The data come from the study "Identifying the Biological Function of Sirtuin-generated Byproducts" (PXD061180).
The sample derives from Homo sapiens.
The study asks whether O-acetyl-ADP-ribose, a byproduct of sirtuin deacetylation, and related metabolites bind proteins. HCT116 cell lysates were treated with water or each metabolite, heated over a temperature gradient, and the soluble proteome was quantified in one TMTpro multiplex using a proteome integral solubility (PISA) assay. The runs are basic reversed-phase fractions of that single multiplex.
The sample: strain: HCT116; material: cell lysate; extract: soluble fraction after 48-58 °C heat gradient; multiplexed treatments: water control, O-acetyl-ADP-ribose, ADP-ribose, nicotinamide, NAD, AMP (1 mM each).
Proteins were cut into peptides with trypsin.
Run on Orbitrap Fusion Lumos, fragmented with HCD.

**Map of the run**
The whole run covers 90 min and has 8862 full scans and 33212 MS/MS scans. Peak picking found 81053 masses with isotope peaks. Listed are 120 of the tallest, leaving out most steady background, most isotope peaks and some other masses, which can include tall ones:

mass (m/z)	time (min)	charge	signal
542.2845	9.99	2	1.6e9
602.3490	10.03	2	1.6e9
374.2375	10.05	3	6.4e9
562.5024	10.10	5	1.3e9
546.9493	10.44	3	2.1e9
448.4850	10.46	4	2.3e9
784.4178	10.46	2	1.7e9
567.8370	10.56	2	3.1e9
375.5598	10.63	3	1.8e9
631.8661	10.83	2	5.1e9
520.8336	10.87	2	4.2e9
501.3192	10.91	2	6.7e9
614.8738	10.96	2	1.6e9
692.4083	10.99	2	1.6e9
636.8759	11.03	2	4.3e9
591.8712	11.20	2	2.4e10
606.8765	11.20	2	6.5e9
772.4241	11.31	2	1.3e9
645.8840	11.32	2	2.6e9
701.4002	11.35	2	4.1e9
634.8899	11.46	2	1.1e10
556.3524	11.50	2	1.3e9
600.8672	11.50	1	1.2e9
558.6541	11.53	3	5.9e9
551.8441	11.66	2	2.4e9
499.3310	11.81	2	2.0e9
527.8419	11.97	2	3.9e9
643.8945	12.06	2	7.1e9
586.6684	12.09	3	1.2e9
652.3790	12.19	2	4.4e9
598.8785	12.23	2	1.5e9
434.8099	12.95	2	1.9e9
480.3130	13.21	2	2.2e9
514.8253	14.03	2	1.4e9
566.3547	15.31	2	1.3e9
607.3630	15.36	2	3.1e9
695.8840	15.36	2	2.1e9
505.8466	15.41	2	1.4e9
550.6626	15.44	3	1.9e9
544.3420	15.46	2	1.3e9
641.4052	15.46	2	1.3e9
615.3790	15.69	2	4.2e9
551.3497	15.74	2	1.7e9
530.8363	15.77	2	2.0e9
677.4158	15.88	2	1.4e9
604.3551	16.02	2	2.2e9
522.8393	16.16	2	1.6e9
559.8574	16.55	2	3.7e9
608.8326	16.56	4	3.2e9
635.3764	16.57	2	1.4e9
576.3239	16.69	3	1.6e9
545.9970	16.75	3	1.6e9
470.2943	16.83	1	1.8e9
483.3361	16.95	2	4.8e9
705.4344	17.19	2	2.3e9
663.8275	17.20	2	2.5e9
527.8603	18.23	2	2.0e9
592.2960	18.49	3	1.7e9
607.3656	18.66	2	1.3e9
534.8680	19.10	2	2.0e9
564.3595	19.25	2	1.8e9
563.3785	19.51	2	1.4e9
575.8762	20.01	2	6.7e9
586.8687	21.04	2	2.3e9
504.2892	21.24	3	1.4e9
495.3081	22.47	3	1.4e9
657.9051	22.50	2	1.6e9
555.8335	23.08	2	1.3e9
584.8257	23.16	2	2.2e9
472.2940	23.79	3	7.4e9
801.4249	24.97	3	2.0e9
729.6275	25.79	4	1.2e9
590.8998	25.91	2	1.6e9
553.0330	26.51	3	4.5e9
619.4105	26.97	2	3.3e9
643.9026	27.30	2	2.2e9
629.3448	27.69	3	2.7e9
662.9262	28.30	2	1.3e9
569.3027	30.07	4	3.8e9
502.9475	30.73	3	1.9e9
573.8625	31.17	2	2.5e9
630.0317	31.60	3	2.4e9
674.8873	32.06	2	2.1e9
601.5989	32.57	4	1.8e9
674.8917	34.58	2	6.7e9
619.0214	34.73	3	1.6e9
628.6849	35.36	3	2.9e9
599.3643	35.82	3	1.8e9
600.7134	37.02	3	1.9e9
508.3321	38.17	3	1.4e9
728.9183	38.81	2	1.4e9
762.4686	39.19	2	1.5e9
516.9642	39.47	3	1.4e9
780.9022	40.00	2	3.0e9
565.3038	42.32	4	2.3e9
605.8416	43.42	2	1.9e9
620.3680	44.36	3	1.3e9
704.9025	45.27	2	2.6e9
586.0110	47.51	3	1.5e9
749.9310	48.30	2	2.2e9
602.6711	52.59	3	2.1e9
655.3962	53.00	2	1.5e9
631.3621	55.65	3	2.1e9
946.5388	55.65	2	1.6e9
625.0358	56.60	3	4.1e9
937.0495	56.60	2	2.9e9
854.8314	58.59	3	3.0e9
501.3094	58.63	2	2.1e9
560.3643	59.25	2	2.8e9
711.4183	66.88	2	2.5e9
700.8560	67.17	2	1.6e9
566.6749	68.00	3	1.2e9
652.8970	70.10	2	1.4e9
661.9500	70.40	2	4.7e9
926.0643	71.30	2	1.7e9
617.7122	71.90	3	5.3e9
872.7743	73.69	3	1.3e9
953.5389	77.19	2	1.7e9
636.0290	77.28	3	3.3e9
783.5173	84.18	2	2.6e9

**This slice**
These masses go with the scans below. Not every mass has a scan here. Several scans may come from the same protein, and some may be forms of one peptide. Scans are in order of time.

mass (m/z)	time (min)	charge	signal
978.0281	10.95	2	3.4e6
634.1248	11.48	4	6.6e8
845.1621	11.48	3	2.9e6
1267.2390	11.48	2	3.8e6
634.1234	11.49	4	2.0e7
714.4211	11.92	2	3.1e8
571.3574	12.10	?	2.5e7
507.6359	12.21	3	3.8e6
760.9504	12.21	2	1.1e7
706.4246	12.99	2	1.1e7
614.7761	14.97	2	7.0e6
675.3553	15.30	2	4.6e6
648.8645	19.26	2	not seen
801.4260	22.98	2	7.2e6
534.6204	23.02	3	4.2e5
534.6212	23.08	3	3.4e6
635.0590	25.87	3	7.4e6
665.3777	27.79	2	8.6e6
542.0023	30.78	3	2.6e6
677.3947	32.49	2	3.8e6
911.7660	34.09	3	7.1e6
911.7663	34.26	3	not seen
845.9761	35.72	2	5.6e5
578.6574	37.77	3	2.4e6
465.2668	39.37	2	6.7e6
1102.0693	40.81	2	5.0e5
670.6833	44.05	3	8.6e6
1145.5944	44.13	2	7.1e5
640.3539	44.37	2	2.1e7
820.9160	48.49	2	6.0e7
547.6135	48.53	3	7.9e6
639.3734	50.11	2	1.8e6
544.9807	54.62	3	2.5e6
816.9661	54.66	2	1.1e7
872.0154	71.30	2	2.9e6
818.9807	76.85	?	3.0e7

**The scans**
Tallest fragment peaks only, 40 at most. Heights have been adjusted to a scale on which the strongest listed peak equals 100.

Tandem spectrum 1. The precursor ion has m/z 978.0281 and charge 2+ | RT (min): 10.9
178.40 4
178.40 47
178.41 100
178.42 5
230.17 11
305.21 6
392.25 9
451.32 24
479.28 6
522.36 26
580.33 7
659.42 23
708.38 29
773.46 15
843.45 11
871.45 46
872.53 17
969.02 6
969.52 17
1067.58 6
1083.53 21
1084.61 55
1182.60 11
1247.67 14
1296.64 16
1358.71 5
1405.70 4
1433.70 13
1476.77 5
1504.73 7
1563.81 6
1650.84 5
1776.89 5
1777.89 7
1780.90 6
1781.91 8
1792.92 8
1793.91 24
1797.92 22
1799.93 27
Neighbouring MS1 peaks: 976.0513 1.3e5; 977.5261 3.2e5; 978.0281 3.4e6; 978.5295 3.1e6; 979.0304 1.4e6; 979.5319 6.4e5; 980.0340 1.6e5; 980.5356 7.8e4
Putative peptide: [TMTpro]-SSTQYPDVNHAK[TMTpro]
Confidence: 0.99
From: Malate dehydrogenase, cytoplasmic (MDH1, P40925)
Fragment annotation:
whole tag: 305.21
b1: 392.25
y1: 451.32
b2: 479.28
y2: 522.36
b3: 580.33
y3: 659.42
b4: 708.38
y4: 773.46
a5: 843.45
b5: 871.45
y5: 872.53
p-H2O^2: 969.02
p-NH3^2: 969.52
y7-NH3: 1067.58
b7: 1083.53
y7: 1084.61
b8: 1182.60
y8: 1247.67
b9: 1296.64
y9-NH3: 1358.71
a10: 1405.70
b10: 1433.70
y10: 1476.77
b11: 1504.73
y11: 1563.81

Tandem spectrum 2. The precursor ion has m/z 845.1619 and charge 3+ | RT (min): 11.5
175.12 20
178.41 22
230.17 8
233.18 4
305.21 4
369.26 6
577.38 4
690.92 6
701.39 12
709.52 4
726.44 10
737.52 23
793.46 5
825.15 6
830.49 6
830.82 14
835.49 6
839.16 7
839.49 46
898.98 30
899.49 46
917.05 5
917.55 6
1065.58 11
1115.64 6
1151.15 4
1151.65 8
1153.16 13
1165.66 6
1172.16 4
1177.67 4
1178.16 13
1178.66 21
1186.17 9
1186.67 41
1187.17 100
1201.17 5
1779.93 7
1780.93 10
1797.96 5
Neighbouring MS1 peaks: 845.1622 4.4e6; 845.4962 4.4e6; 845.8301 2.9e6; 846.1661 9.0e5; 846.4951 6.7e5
Putative peptide: [TMTpro]-K[TMTpro]PLTSSSAAPQRPISTQR
Confidence: 0.90
From: Microtubule-associated protein RP/EB family member 1 (MAPRE1, Q15691)
Fragment annotation:
y1: 175.12
whole tag: 305.21
b1^2: 369.26
b8^2: 690.92
y6: 701.39
a1: 709.52
b9^2: 726.44
b1: 737.52
b11-NH3^2: 830.49
p-H2O^3: 839.16
p-NH3^3: 839.49
y17^2: 898.98
y17^2 13C: 899.49
b12^2: 917.05
b12^2 13C: 917.55
y9-NH3: 1065.58
y17-NH3: 1779.93
y17-NH3 13C: 1780.93

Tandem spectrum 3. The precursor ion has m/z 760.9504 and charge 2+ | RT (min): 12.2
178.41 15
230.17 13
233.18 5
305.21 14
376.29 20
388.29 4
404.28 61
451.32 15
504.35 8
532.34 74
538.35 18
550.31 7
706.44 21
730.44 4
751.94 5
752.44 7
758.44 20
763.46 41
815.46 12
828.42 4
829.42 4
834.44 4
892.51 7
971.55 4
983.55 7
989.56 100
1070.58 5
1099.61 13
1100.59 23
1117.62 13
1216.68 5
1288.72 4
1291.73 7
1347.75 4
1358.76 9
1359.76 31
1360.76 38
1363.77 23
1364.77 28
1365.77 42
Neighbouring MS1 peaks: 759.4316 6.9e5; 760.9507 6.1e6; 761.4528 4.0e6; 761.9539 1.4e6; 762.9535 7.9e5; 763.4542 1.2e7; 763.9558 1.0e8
Putative peptide: [TMTpro]-VQPEGPASK[TMTpro]
Confidence: 0.99
From: Erbin (ERBIN, Q96RT1)
Fragment annotation:
whole tag: 305.21
a1: 376.29
b1: 404.28
y1: 451.32
a2: 504.35
b2: 532.34
y2: 538.35
y8-H2O^2: 550.31
y4: 706.44
a4: 730.44
p-H2O^2: 751.94
p-NH3^2: 752.44
b4: 758.44
y5: 763.46
b5: 815.46
y6: 892.51
y7-H2O: 971.55
b7: 983.55
y7: 989.56
b8: 1070.58
y8-H2O: 1099.61
y8-NH3: 1100.59
y8: 1117.62

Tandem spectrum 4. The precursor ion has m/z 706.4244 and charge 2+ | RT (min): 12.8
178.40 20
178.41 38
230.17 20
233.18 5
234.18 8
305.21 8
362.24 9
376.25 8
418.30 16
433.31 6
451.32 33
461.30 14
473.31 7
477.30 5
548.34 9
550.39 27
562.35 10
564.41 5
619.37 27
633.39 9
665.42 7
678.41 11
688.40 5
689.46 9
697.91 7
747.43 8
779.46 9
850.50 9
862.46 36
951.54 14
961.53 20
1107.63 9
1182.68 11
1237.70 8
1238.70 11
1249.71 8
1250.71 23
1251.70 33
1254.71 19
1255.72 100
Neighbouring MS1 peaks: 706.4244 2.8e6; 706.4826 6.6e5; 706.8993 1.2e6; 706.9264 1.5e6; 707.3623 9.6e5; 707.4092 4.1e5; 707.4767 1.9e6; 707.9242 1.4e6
Putative peptide: [TMTpro]-GVTANDVK[TMTpro]
Confidence: 0.99
From: Malate dehydrogenase, cytoplasmic (MDH1, P40925)
Fragment annotation:
whole tag: 305.21
b1: 362.24
a2: 433.31
y1: 451.32
b2: 461.30
y2: 550.39
b3: 562.35
b4: 633.39
y3: 665.42
p-NH3^2: 697.91
b5: 747.43
y4: 779.46
y5: 850.50
b6: 862.46
y6: 951.54
b7: 961.53

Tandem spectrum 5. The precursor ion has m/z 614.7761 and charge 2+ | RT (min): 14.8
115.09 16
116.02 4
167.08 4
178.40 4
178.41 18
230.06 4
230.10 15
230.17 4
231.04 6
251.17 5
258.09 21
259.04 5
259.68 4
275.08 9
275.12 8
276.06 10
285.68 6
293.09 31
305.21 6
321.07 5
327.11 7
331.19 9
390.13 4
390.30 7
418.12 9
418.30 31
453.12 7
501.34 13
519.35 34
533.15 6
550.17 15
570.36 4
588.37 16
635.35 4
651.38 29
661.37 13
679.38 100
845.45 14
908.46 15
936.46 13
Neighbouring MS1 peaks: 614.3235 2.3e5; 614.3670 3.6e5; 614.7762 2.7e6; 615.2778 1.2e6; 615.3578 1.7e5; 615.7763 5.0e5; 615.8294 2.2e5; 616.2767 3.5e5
Putative peptide: [TMTpro]-LTC[Carbamidomethyl]PC[Carbamidomethyl]C[Carbamidomethyl]N
Confidence: 0.98
From: E3 ubiquitin-protein ligase BRE1A (RNF20, Q5VTR2) (or a close relative)
Fragment annotation:
internal-C[Carbamidomethyl]P-CO: 230.10
internal-C[Carbamidomethyl]P: 258.09
y2-H2O: 275.08
y2-NH3: 276.06
y2: 293.09
whole tag: 305.21
internal-C[Carbamidomethyl]C[Carbamidomethyl]: 321.07
a1: 390.30
internal-C[Carbamidomethyl]PC[Carbamidomethyl]: 418.12
b1: 418.30
y3: 453.12
b2-H2O: 501.34
b2: 519.35
y4-NH3: 533.15
y4: 550.17
a3: 651.38
b3-H2O: 661.37
b3: 679.38
a5: 908.46
b5: 936.46

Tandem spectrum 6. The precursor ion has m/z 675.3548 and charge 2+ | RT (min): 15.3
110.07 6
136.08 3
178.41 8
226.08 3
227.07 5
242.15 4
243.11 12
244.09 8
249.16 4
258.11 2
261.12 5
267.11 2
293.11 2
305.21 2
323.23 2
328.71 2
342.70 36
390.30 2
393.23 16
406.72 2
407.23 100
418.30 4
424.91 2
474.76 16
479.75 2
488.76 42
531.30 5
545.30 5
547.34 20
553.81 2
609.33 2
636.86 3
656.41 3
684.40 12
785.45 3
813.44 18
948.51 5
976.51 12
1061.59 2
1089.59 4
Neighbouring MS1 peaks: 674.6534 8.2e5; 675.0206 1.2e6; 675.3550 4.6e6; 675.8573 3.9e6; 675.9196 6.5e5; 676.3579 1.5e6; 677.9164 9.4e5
Putative peptide: [TMTpro]-LEHEYIQN
Confidence: 0.99
From: Microtubule-associated protein RP/EB family member 1 (MAPRE1, Q15691)
Fragment annotation:
H immonium: 110.07
Y immonium: 136.08
internal-IQ: 242.15
y2-H2O: 243.11
y2-NH3: 244.09
y2: 261.12
internal-EH: 267.11
internal-EY: 293.11
whole tag: 305.21
a1: 390.30
b4^2: 407.23
b1: 418.30
b5-H2O^2: 479.75
b5^2: 488.76
b6^2: 545.30
b2: 547.34
b7^2: 609.33
a3: 656.41
b3: 684.40
a4: 785.45
b4: 813.44
a5: 948.51
b5: 976.51
a6: 1061.59
b6: 1089.59

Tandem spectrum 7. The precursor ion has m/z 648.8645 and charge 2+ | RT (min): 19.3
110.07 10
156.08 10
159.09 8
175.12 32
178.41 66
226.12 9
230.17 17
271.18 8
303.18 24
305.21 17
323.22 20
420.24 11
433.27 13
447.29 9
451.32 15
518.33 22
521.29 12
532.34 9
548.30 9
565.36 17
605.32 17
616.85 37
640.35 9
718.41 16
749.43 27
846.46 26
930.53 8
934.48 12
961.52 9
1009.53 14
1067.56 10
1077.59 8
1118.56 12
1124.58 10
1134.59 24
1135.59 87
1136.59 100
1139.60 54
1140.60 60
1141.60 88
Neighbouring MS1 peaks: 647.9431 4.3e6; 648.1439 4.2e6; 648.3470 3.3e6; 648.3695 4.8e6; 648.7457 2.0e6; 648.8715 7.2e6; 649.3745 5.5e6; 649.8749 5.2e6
Putative peptide: [TMTpro]-NEGLAGLYR
Confidence: 0.85
Alternative assignments: [TMTpro]-NEGLAGYLR 0.05
From: Solute carrier family 25 member 48 (SLC25A48, Q6ZT89)
Fragment annotation (best match):
y1: 175.12
whole tag: 305.21
b2: 548.30
b3: 605.32
p-NH3^2: 640.35
b4: 718.41
y7: 749.43
b6: 846.46

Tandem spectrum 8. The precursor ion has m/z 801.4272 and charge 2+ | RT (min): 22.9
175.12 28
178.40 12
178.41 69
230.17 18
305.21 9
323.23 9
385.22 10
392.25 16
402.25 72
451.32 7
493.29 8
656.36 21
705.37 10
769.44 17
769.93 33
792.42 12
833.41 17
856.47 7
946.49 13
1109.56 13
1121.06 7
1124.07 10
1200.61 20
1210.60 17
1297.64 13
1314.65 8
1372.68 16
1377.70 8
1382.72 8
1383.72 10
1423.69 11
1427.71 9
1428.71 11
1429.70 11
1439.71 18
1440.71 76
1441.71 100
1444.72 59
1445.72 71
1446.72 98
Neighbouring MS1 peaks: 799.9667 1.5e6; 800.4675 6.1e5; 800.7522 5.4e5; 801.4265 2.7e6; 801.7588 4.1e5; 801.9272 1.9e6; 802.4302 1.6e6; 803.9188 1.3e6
Putative peptide: [TMTpro]-STYISSAADNIR
Confidence: 0.99
From: Golgin subfamily A member 5 (GOLGA5, Q8TBA6)
Fragment annotation:
y1: 175.12
whole tag: 305.21
y3-NH3: 385.22
b1: 392.25
y3: 402.25
b2: 493.29
b3: 656.36
b4: 769.44
p-H2O^2: 792.42
y8: 833.41
b5: 856.47
y9: 946.49
y10: 1109.56
b9: 1200.61
y11: 1210.60
b10: 1314.65

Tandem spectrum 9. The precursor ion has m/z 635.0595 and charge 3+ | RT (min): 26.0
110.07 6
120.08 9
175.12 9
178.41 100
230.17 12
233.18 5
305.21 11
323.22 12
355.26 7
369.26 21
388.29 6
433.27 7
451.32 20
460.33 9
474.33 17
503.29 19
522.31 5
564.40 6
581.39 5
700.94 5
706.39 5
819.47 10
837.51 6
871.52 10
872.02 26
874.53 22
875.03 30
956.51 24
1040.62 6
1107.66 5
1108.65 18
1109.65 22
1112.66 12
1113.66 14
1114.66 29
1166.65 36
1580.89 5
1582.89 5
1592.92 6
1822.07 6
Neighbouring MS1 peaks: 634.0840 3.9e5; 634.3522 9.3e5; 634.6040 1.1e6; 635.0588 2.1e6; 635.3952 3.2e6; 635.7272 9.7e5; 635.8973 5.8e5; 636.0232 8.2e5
Putative peptide: [TMTpro]-K[TMTpro]PIPLQDQTVR
Confidence: 0.90
From: G patch domain-containing protein 1 (GPATCH1, Q9BRR8)
Fragment annotation:
y1: 175.12
whole tag: 305.21
b1^2: 369.26
b3^2: 474.33
y4: 503.29
b7^2: 700.94
y8: 956.51
y10: 1166.65

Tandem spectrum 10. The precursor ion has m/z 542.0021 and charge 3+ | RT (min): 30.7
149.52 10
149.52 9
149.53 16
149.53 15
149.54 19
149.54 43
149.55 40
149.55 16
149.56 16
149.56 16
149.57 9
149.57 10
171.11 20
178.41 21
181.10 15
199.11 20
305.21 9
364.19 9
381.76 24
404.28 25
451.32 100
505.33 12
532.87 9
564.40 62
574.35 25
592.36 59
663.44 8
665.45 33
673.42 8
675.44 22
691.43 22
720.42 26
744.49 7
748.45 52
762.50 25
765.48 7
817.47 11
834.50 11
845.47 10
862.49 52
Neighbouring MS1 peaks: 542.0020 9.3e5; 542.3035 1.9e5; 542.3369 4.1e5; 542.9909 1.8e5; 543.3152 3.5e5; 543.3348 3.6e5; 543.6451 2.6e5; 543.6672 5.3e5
Putative peptide: [TMTpro]-VTSVGNPTIK[TMTpro]
Confidence: 0.99
From: Rho guanine nucleotide exchange factor 7 (ARHGEF7, Q14155)
Fragment annotation:
internal-PT-CO: 171.11
internal-PT-H2O: 181.10
internal-PT: 199.11
whole tag: 305.21
y4^2: 381.76
b1: 404.28
y1: 451.32
b2: 505.33
y2: 564.40
b3-H2O: 574.35
b3: 592.36
a4: 663.44
y3: 665.45
b4-H2O: 673.42
b4: 691.43
y4-H2O: 744.49
b5: 748.45
y4: 762.50
a6: 834.50
b6-NH3: 845.47
b6: 862.49

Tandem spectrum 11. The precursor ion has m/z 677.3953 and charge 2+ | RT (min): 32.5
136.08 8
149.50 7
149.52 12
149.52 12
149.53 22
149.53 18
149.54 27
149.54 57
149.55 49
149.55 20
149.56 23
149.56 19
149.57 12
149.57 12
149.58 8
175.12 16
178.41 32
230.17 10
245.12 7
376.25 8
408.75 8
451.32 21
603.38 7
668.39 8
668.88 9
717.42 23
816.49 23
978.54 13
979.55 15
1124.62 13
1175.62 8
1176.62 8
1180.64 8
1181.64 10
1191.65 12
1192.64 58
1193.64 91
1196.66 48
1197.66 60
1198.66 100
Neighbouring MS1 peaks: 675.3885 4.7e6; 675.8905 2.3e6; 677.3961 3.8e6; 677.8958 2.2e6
Putative peptide: [TMTpro]-ANLNVYISR
Confidence: 0.90
From: Ral GTPase-activating protein subunit alpha-1 (RALGAPA1, Q6GYQ0)
Fragment annotation:
Y immonium: 136.08
y1: 175.12
y2-NH3: 245.12
b1: 376.25
b3: 603.38
p-H2O^2: 668.39
p-NH3^2: 668.88
b4: 717.42
b5: 816.49
y8: 978.54
b6: 979.55

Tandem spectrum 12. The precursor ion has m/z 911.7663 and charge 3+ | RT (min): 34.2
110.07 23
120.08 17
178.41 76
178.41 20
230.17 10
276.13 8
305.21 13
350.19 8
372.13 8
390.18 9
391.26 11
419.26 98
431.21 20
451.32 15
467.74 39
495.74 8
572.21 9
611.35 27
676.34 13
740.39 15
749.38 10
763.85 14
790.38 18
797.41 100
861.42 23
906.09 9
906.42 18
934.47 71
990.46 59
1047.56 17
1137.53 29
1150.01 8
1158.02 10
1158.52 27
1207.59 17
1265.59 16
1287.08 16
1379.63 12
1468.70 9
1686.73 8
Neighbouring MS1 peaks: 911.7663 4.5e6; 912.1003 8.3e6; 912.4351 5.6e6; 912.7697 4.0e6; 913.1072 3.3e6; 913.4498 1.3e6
Putative peptide: [TMTpro]-NPC[Carbamidomethyl]NAEFQNFC[Carbamidomethyl]IHGEC[Carbamidomethyl]K[TMTpro]
Confidence: 0.99
From: Amphiregulin (AREG, P15514)
Fragment annotation:
H immonium: 110.07
F immonium: 120.08
internal-FQ: 276.13
whole tag: 305.21
internal-PC[Carbamidomethyl]N: 372.13
internal-FQN: 390.18
a1: 391.26
b1: 419.26
y1: 451.32
y5^2: 467.74
internal-PC[Carbamidomethyl]NAE: 572.21
y2: 611.35
b3: 676.34
y3: 740.39
b4: 790.38
y4: 797.41
b5: 861.42
p-NH3^3: 906.09
p-NH3^3 13C: 906.42
y5: 934.47
b6: 990.46
y6: 1047.56
b7: 1137.53
y16^2: 1158.02
y16^2 13C: 1158.52
y7: 1207.59
b8: 1265.59
b9: 1379.63
y9: 1468.70
b11: 1686.73

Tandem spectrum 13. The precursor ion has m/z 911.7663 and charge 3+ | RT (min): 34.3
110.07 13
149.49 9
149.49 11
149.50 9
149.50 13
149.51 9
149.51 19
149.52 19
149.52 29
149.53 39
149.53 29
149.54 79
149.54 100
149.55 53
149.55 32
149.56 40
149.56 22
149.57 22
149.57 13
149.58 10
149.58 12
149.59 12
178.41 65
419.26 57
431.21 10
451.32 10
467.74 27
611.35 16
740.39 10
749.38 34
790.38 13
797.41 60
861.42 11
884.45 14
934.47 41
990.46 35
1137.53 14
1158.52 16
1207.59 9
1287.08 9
Same precursor as scan 12 and at about the same time. Recurring here: scan 12's b7, y1, y2, y3, y4, y5, y5^2 and y7.
Putative peptide: [TMTpro]-NPC[Carbamidomethyl]NAEFQNFC[Carbamidomethyl]IHGEC[Carbamidomethyl]K[TMTpro]
Confidence: 0.99
From: Amphiregulin (AREG, P15514)
Fragment annotation:
H immonium: 110.07
b1: 419.26
y1: 451.32
y5^2: 467.74
y2: 611.35
y3: 740.39
b4: 790.38
y4: 797.41
b5: 861.42
y5: 934.47
b6: 990.46
b7: 1137.53
y7: 1207.59

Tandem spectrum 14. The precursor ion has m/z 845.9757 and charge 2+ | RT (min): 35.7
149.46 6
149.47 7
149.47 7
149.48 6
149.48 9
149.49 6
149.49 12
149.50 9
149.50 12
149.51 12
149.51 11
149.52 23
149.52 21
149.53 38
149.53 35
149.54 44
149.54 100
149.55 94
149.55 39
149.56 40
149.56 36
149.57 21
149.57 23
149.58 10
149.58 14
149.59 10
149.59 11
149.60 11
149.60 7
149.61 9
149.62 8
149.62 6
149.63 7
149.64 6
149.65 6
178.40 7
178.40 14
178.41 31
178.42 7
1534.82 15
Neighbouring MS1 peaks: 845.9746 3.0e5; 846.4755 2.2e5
Putative peptide: [TMTpro]-C[Carbamidomethyl]TATLGNFAK[TMTpro]
Confidence: 0.60
From: Small ribosomal subunit protein uS5 (RPS2, P15880), if the peptide is right
Fragment annotation: nothing assigned

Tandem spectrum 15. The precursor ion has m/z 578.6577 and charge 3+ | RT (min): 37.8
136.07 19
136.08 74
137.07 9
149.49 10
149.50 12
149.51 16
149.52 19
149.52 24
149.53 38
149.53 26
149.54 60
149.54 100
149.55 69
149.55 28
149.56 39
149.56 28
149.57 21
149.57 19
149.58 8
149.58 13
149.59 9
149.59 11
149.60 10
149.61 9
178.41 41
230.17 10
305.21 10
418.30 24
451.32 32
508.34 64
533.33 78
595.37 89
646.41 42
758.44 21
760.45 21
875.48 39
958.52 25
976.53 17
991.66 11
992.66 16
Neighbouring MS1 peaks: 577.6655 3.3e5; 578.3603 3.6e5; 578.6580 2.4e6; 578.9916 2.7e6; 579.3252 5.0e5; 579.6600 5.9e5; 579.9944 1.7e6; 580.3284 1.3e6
Putative peptide: [TMTpro]-LDLNDTYSGK[TMTpro]
Confidence: 0.99
From: Amphiregulin (AREG, P15514)
Fragment annotation:
Y immonium: 136.08
whole tag: 305.21
b1: 418.30
y1: 451.32
y2: 508.34
b2: 533.33
y3: 595.37
b3: 646.41
y4: 758.44
b4: 760.45
b5: 875.48
b6-H2O: 958.52
b6: 976.53

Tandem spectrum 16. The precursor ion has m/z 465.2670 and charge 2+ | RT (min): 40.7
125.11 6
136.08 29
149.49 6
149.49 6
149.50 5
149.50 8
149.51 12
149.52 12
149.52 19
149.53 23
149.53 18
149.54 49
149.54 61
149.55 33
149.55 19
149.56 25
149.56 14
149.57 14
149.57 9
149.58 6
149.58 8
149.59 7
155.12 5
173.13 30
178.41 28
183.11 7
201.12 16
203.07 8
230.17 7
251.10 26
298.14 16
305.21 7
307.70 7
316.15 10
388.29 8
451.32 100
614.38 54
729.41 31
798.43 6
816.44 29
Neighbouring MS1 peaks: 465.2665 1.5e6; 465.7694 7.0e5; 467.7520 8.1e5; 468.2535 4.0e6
Putative peptide: no peptide assigned

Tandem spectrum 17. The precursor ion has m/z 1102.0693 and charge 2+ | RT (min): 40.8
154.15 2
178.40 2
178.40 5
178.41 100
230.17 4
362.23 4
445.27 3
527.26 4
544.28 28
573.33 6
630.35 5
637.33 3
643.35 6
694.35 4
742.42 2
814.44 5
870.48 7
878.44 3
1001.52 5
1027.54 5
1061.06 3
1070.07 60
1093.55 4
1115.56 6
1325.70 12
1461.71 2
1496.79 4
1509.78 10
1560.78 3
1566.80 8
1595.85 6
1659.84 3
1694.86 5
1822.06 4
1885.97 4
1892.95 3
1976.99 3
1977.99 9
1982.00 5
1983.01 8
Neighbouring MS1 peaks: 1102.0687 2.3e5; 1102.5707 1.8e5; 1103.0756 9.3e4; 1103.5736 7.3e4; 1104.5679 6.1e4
Putative peptide: [TMTpro]-GM[Oxidation]QGPSPINMGAVVPQGSR
Confidence: 0.99
From: Cleavage stimulation factor subunit 2 (CSTF2, P33240)
Fragment annotation:
b1: 362.23
b2-CH4SO: 445.27
y5-NH3: 527.26
y5: 544.28
b3-CH4SO: 573.33
b4-CH4SO: 630.35
b3: 637.33
y6: 643.35
b4: 694.35
y7: 742.42
b6-CH4SO: 814.44
y9: 870.48
b6: 878.44
y10: 1001.52
p-CH4SO^2: 1070.07
p-NH3^2: 1093.55
y11: 1115.56
y13: 1325.70
b12: 1461.71
b13-CH4SO: 1496.79
y15: 1509.78
b13: 1560.78
y16: 1566.80
b14-CH4SO: 1595.85
b14: 1659.84
y17: 1694.86

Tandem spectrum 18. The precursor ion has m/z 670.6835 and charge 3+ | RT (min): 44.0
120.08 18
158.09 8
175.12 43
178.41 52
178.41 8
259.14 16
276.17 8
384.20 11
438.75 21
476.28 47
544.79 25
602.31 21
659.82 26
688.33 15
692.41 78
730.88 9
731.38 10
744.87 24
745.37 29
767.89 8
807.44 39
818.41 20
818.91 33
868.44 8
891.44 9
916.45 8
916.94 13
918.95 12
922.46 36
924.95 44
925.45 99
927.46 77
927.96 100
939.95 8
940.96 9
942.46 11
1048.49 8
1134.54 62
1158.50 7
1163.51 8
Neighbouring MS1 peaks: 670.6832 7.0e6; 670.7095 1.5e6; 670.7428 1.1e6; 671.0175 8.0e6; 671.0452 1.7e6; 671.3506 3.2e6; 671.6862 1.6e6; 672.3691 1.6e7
Putative peptide: [TMTpro]-GNPFRPDDDGIFVTR
Confidence: 0.99
From: Erbin (ERBIN, Q96RT1)
Fragment annotation:
F immonium: 120.08
y1-NH3: 158.09
y1: 175.12
y2-NH3: 259.14
y2: 276.17
b5^2: 438.75
b2: 476.28
b7^2: 544.79
b8^2: 602.31
b9^2: 659.82
b10^2: 688.33
y6: 692.41
b11^2: 744.87
b11^2 13C: 745.37
y13^2: 767.89
y7: 807.44
b12^2: 818.41
b12^2 13C: 818.91
y8: 922.46
y10: 1134.54

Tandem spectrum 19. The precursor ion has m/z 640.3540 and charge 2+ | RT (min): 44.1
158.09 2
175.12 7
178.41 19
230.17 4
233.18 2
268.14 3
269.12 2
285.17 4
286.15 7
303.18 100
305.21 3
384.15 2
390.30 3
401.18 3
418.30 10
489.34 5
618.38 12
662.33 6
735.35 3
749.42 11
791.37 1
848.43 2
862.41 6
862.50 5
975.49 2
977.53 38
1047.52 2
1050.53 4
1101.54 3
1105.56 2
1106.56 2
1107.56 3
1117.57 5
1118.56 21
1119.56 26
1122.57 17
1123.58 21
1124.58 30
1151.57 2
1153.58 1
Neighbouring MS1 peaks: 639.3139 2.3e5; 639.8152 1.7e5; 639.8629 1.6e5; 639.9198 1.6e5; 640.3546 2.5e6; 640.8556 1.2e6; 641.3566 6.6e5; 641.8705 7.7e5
Putative peptide: [TMTpro]-LAEMLDQR
Confidence: 0.99
From: E3 ubiquitin-protein ligase BRE1A (RNF20, Q5VTR2)
Fragment annotation:
y1-NH3: 158.09
y1: 175.12
y2-H2O: 285.17
y2-NH3: 286.15
y2: 303.18
whole tag: 305.21
a1: 390.30
y3-NH3: 401.18
b1: 418.30
b2: 489.34
b3: 618.38
y5: 662.33
b4: 749.42
y6: 791.37
y7: 862.41
b5: 862.50
b6: 977.53

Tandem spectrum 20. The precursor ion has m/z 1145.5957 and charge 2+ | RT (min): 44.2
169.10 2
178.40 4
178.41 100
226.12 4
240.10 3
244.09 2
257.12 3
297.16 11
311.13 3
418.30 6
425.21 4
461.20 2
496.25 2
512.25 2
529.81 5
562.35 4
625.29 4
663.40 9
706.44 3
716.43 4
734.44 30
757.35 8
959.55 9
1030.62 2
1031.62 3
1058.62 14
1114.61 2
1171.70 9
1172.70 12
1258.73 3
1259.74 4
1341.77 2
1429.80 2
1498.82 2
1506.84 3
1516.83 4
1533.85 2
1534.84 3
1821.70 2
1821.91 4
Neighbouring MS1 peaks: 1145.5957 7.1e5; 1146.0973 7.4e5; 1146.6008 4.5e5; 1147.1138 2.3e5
Putative peptide: unidentified

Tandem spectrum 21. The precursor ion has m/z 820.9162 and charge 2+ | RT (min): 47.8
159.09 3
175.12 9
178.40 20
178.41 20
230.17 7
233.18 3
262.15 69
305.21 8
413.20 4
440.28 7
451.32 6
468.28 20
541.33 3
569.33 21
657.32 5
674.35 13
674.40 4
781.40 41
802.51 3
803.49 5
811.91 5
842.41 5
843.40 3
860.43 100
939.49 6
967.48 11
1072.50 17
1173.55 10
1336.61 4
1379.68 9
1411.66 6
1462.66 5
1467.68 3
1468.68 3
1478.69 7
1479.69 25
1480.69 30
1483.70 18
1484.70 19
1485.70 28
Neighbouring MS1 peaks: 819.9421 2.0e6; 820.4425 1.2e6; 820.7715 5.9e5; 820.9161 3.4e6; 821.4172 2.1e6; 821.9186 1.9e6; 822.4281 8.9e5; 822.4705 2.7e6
Putative peptide: [TMTpro]-YTPDWPSLDSR
Confidence: 0.99
From: Tissue alpha-L-fucosidase (FUCA1, P04066)
Fragment annotation:
W immonium: 159.09
y1: 175.12
y2: 262.15
whole tag: 305.21
internal-PSLD: 413.20
a1: 440.28
b1: 468.28
a2: 541.33
b2: 569.33
y6-NH3: 657.32
y6: 674.35
b4: 781.40
p-H2O^2: 811.91
y7-H2O: 842.41
y7-NH3: 843.40
y7: 860.43
a5: 939.49
b5: 967.48
y9: 1072.50
y10: 1173.55
b9: 1379.68

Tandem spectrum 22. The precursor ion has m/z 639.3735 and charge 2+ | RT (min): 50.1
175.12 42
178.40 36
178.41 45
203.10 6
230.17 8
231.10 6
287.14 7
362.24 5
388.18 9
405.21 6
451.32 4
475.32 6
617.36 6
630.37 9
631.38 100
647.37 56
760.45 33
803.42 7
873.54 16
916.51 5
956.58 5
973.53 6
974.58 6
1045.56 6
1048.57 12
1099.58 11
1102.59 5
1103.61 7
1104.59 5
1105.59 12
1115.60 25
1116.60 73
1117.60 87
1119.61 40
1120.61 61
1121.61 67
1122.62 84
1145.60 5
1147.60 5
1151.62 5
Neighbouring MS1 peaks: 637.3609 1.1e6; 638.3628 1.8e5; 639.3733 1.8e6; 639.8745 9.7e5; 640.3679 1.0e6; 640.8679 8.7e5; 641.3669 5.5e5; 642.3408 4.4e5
Putative peptide: [TMTpro]-GLGDLLTER
Confidence: 0.99
From: E3 ubiquitin-protein ligase BRE1A (RNF20, Q5VTR2)
Fragment annotation:
y1: 175.12
y2-NH3: 287.14
b1: 362.24
y3-NH3: 388.18
y3: 405.21
b2: 475.32
p-H2O^2: 630.37
y5: 631.38
b4: 647.37
b5: 760.45
y7: 803.42
b6: 873.54
y8: 916.51
b7-H2O: 956.58
b7: 974.58

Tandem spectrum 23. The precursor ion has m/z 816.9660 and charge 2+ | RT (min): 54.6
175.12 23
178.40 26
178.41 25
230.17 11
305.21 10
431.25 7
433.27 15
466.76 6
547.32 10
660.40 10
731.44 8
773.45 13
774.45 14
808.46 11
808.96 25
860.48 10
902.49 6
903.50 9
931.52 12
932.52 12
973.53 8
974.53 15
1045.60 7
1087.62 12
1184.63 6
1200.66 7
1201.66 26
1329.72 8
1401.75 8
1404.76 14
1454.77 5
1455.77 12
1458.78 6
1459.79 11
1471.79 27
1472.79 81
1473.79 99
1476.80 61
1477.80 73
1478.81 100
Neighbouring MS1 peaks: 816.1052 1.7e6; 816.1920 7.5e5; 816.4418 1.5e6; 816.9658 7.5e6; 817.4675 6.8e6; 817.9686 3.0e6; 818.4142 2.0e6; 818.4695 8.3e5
Putative peptide: [TMTpro]-QNLAEAITLAER
Confidence: 0.99
From: Golgin subfamily A member 5 (GOLGA5, Q8TBA6)
Fragment annotation:
y1: 175.12
whole tag: 305.21
b1: 433.27
b2: 547.32
b3: 660.40
b4: 731.44
y7: 773.45
b5: 860.48
y8: 902.49
b6: 931.52
b6 13C: 932.52
y9: 973.53
y11: 1200.66

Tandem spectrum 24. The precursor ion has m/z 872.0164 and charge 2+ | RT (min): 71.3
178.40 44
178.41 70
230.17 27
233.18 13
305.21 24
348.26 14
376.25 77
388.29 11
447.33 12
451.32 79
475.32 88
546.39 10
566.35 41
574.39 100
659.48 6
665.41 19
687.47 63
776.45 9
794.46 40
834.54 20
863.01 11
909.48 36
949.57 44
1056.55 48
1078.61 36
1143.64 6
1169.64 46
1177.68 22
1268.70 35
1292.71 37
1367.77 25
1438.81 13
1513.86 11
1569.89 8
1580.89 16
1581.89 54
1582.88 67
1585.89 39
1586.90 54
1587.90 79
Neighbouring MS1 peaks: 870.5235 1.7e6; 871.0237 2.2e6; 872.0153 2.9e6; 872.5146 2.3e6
Putative peptide: [TMTpro]-AVVLFDEVDK[TMTpro]
Confidence: 0.99
From: Mitochondrial disaggregase (CLPB, Q9H078)
Fragment annotation:
whole tag: 305.21
a1: 348.26
b1: 376.25
a2: 447.33
y1: 451.32
b2: 475.32
a3: 546.39
y2: 566.35
b3: 574.39
a4: 659.48
y3: 665.41
b4: 687.47
y4-H2O: 776.45
y4: 794.46
b5: 834.54
p-H2O^2: 863.01
y5: 909.48
b6: 949.57
y6: 1056.55
b7: 1078.61
y7: 1169.64
b8: 1177.68
y8: 1268.70
b9: 1292.71
y9: 1367.77

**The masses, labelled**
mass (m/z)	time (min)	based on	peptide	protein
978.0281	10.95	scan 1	[TMTpro]-SSTQYPDVNHAK[TMTpro]	MDH1
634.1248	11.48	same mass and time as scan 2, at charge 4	[TMTpro]-K[TMTpro]PLTSSSAAPQRPISTQR	MAPRE1
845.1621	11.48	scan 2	[TMTpro]-K[TMTpro]PLTSSSAAPQRPISTQR	MAPRE1
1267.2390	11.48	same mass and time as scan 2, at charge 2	[TMTpro]-K[TMTpro]PLTSSSAAPQRPISTQR	MAPRE1
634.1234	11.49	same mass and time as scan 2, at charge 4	[TMTpro]-K[TMTpro]PLTSSSAAPQRPISTQR	MAPRE1
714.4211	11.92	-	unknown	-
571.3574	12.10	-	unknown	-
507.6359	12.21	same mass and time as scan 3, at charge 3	[TMTpro]-VQPEGPASK[TMTpro]	ERBIN
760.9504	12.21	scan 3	[TMTpro]-VQPEGPASK[TMTpro]	ERBIN
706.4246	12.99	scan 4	[TMTpro]-GVTANDVK[TMTpro]	MDH1
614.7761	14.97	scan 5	[TMTpro]-LTC[Carbamidomethyl]PC[Carbamidomethyl]C[Carbamidomethyl]N	RNF20 (or a close relative)
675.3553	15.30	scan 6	[TMTpro]-LEHEYIQN	MAPRE1
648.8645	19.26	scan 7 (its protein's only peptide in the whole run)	[TMTpro]-NEGLAGLYR	SLC25A48 (rests on one peptide)
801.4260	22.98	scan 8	[TMTpro]-STYISSAADNIR	GOLGA5
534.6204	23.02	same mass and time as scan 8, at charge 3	[TMTpro]-STYISSAADNIR	GOLGA5
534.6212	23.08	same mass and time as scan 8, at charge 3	[TMTpro]-STYISSAADNIR	GOLGA5
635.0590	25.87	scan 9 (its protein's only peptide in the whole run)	[TMTpro]-K[TMTpro]PIPLQDQTVR	GPATCH1 (rests on one peptide)
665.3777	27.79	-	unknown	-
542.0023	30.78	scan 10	[TMTpro]-VTSVGNPTIK[TMTpro]	ARHGEF7
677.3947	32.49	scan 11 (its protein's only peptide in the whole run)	[TMTpro]-ANLNVYISR	RALGAPA1 (rests on one peptide)
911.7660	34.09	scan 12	[TMTpro]-NPC[Carbamidomethyl]NAEFQNFC[Carbamidomethyl]IHGEC[Carbamidomethyl]K[TMTpro]	AREG
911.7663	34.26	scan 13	[TMTpro]-NPC[Carbamidomethyl]NAEFQNFC[Carbamidomethyl]IHGEC[Carbamidomethyl]K[TMTpro]	AREG
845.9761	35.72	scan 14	[TMTpro]-C[Carbamidomethyl]TATLGNFAK[TMTpro] (uncertain)	RPS2, if the peptide is right
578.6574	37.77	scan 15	[TMTpro]-LDLNDTYSGK[TMTpro]	AREG
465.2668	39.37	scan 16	unknown	-
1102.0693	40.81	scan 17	[TMTpro]-GM[Oxidation]QGPSPINMGAVVPQGSR	CSTF2
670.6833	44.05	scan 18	[TMTpro]-GNPFRPDDDGIFVTR	ERBIN
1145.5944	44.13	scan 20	unknown	-
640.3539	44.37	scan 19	[TMTpro]-LAEMLDQR	RNF20
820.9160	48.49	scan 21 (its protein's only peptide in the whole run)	[TMTpro]-YTPDWPSLDSR	FUCA1 (rests on one peptide)
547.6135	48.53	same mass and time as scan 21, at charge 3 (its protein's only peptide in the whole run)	[TMTpro]-YTPDWPSLDSR	FUCA1 (rests on one peptide)
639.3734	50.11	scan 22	[TMTpro]-GLGDLLTER	RNF20
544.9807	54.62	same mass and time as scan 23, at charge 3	[TMTpro]-QNLAEAITLAER	GOLGA5
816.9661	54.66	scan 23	[TMTpro]-QNLAEAITLAER	GOLGA5
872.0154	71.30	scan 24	[TMTpro]-AVVLFDEVDK[TMTpro]	CLPB
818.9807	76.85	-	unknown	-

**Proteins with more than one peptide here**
- Scans 1 and 4: 2 peptides of Malate dehydrogenase, cytoplasmic (MDH1, P40925). These scans cover residues 172-179 and 188-199 of its 334 residues.
- Scans 2 and 6: 2 peptides of Microtubule-associated protein RP/EB family member 1 (MAPRE1, Q15691). These scans cover residues 67-74 and 151-168 of its 268 residues.
- Scans 3 and 18: 2 peptides of Erbin (ERBIN, Q96RT1). These scans cover residues 1344-1367 of its 1412 residues.
- Scans 5, 19 and 22: 3 peptides of E3 ubiquitin-protein ligase BRE1A (RNF20, Q5VTR2). These scans cover residues 58-65, 116-124 and 920-926 of its 975 residues. 1 of the peptides could also come from a close relative.
- Scans 8 and 23: 2 peptides of Golgin subfamily A member 5 (GOLGA5, Q8TBA6). These scans cover residues 60-71 and 387-398 of its 731 residues.
- Scans 12, 13 and 15: 2 peptides of Amphiregulin (AREG, P15514). These scans cover residues 27-36 and 144-160 of its 252 residues.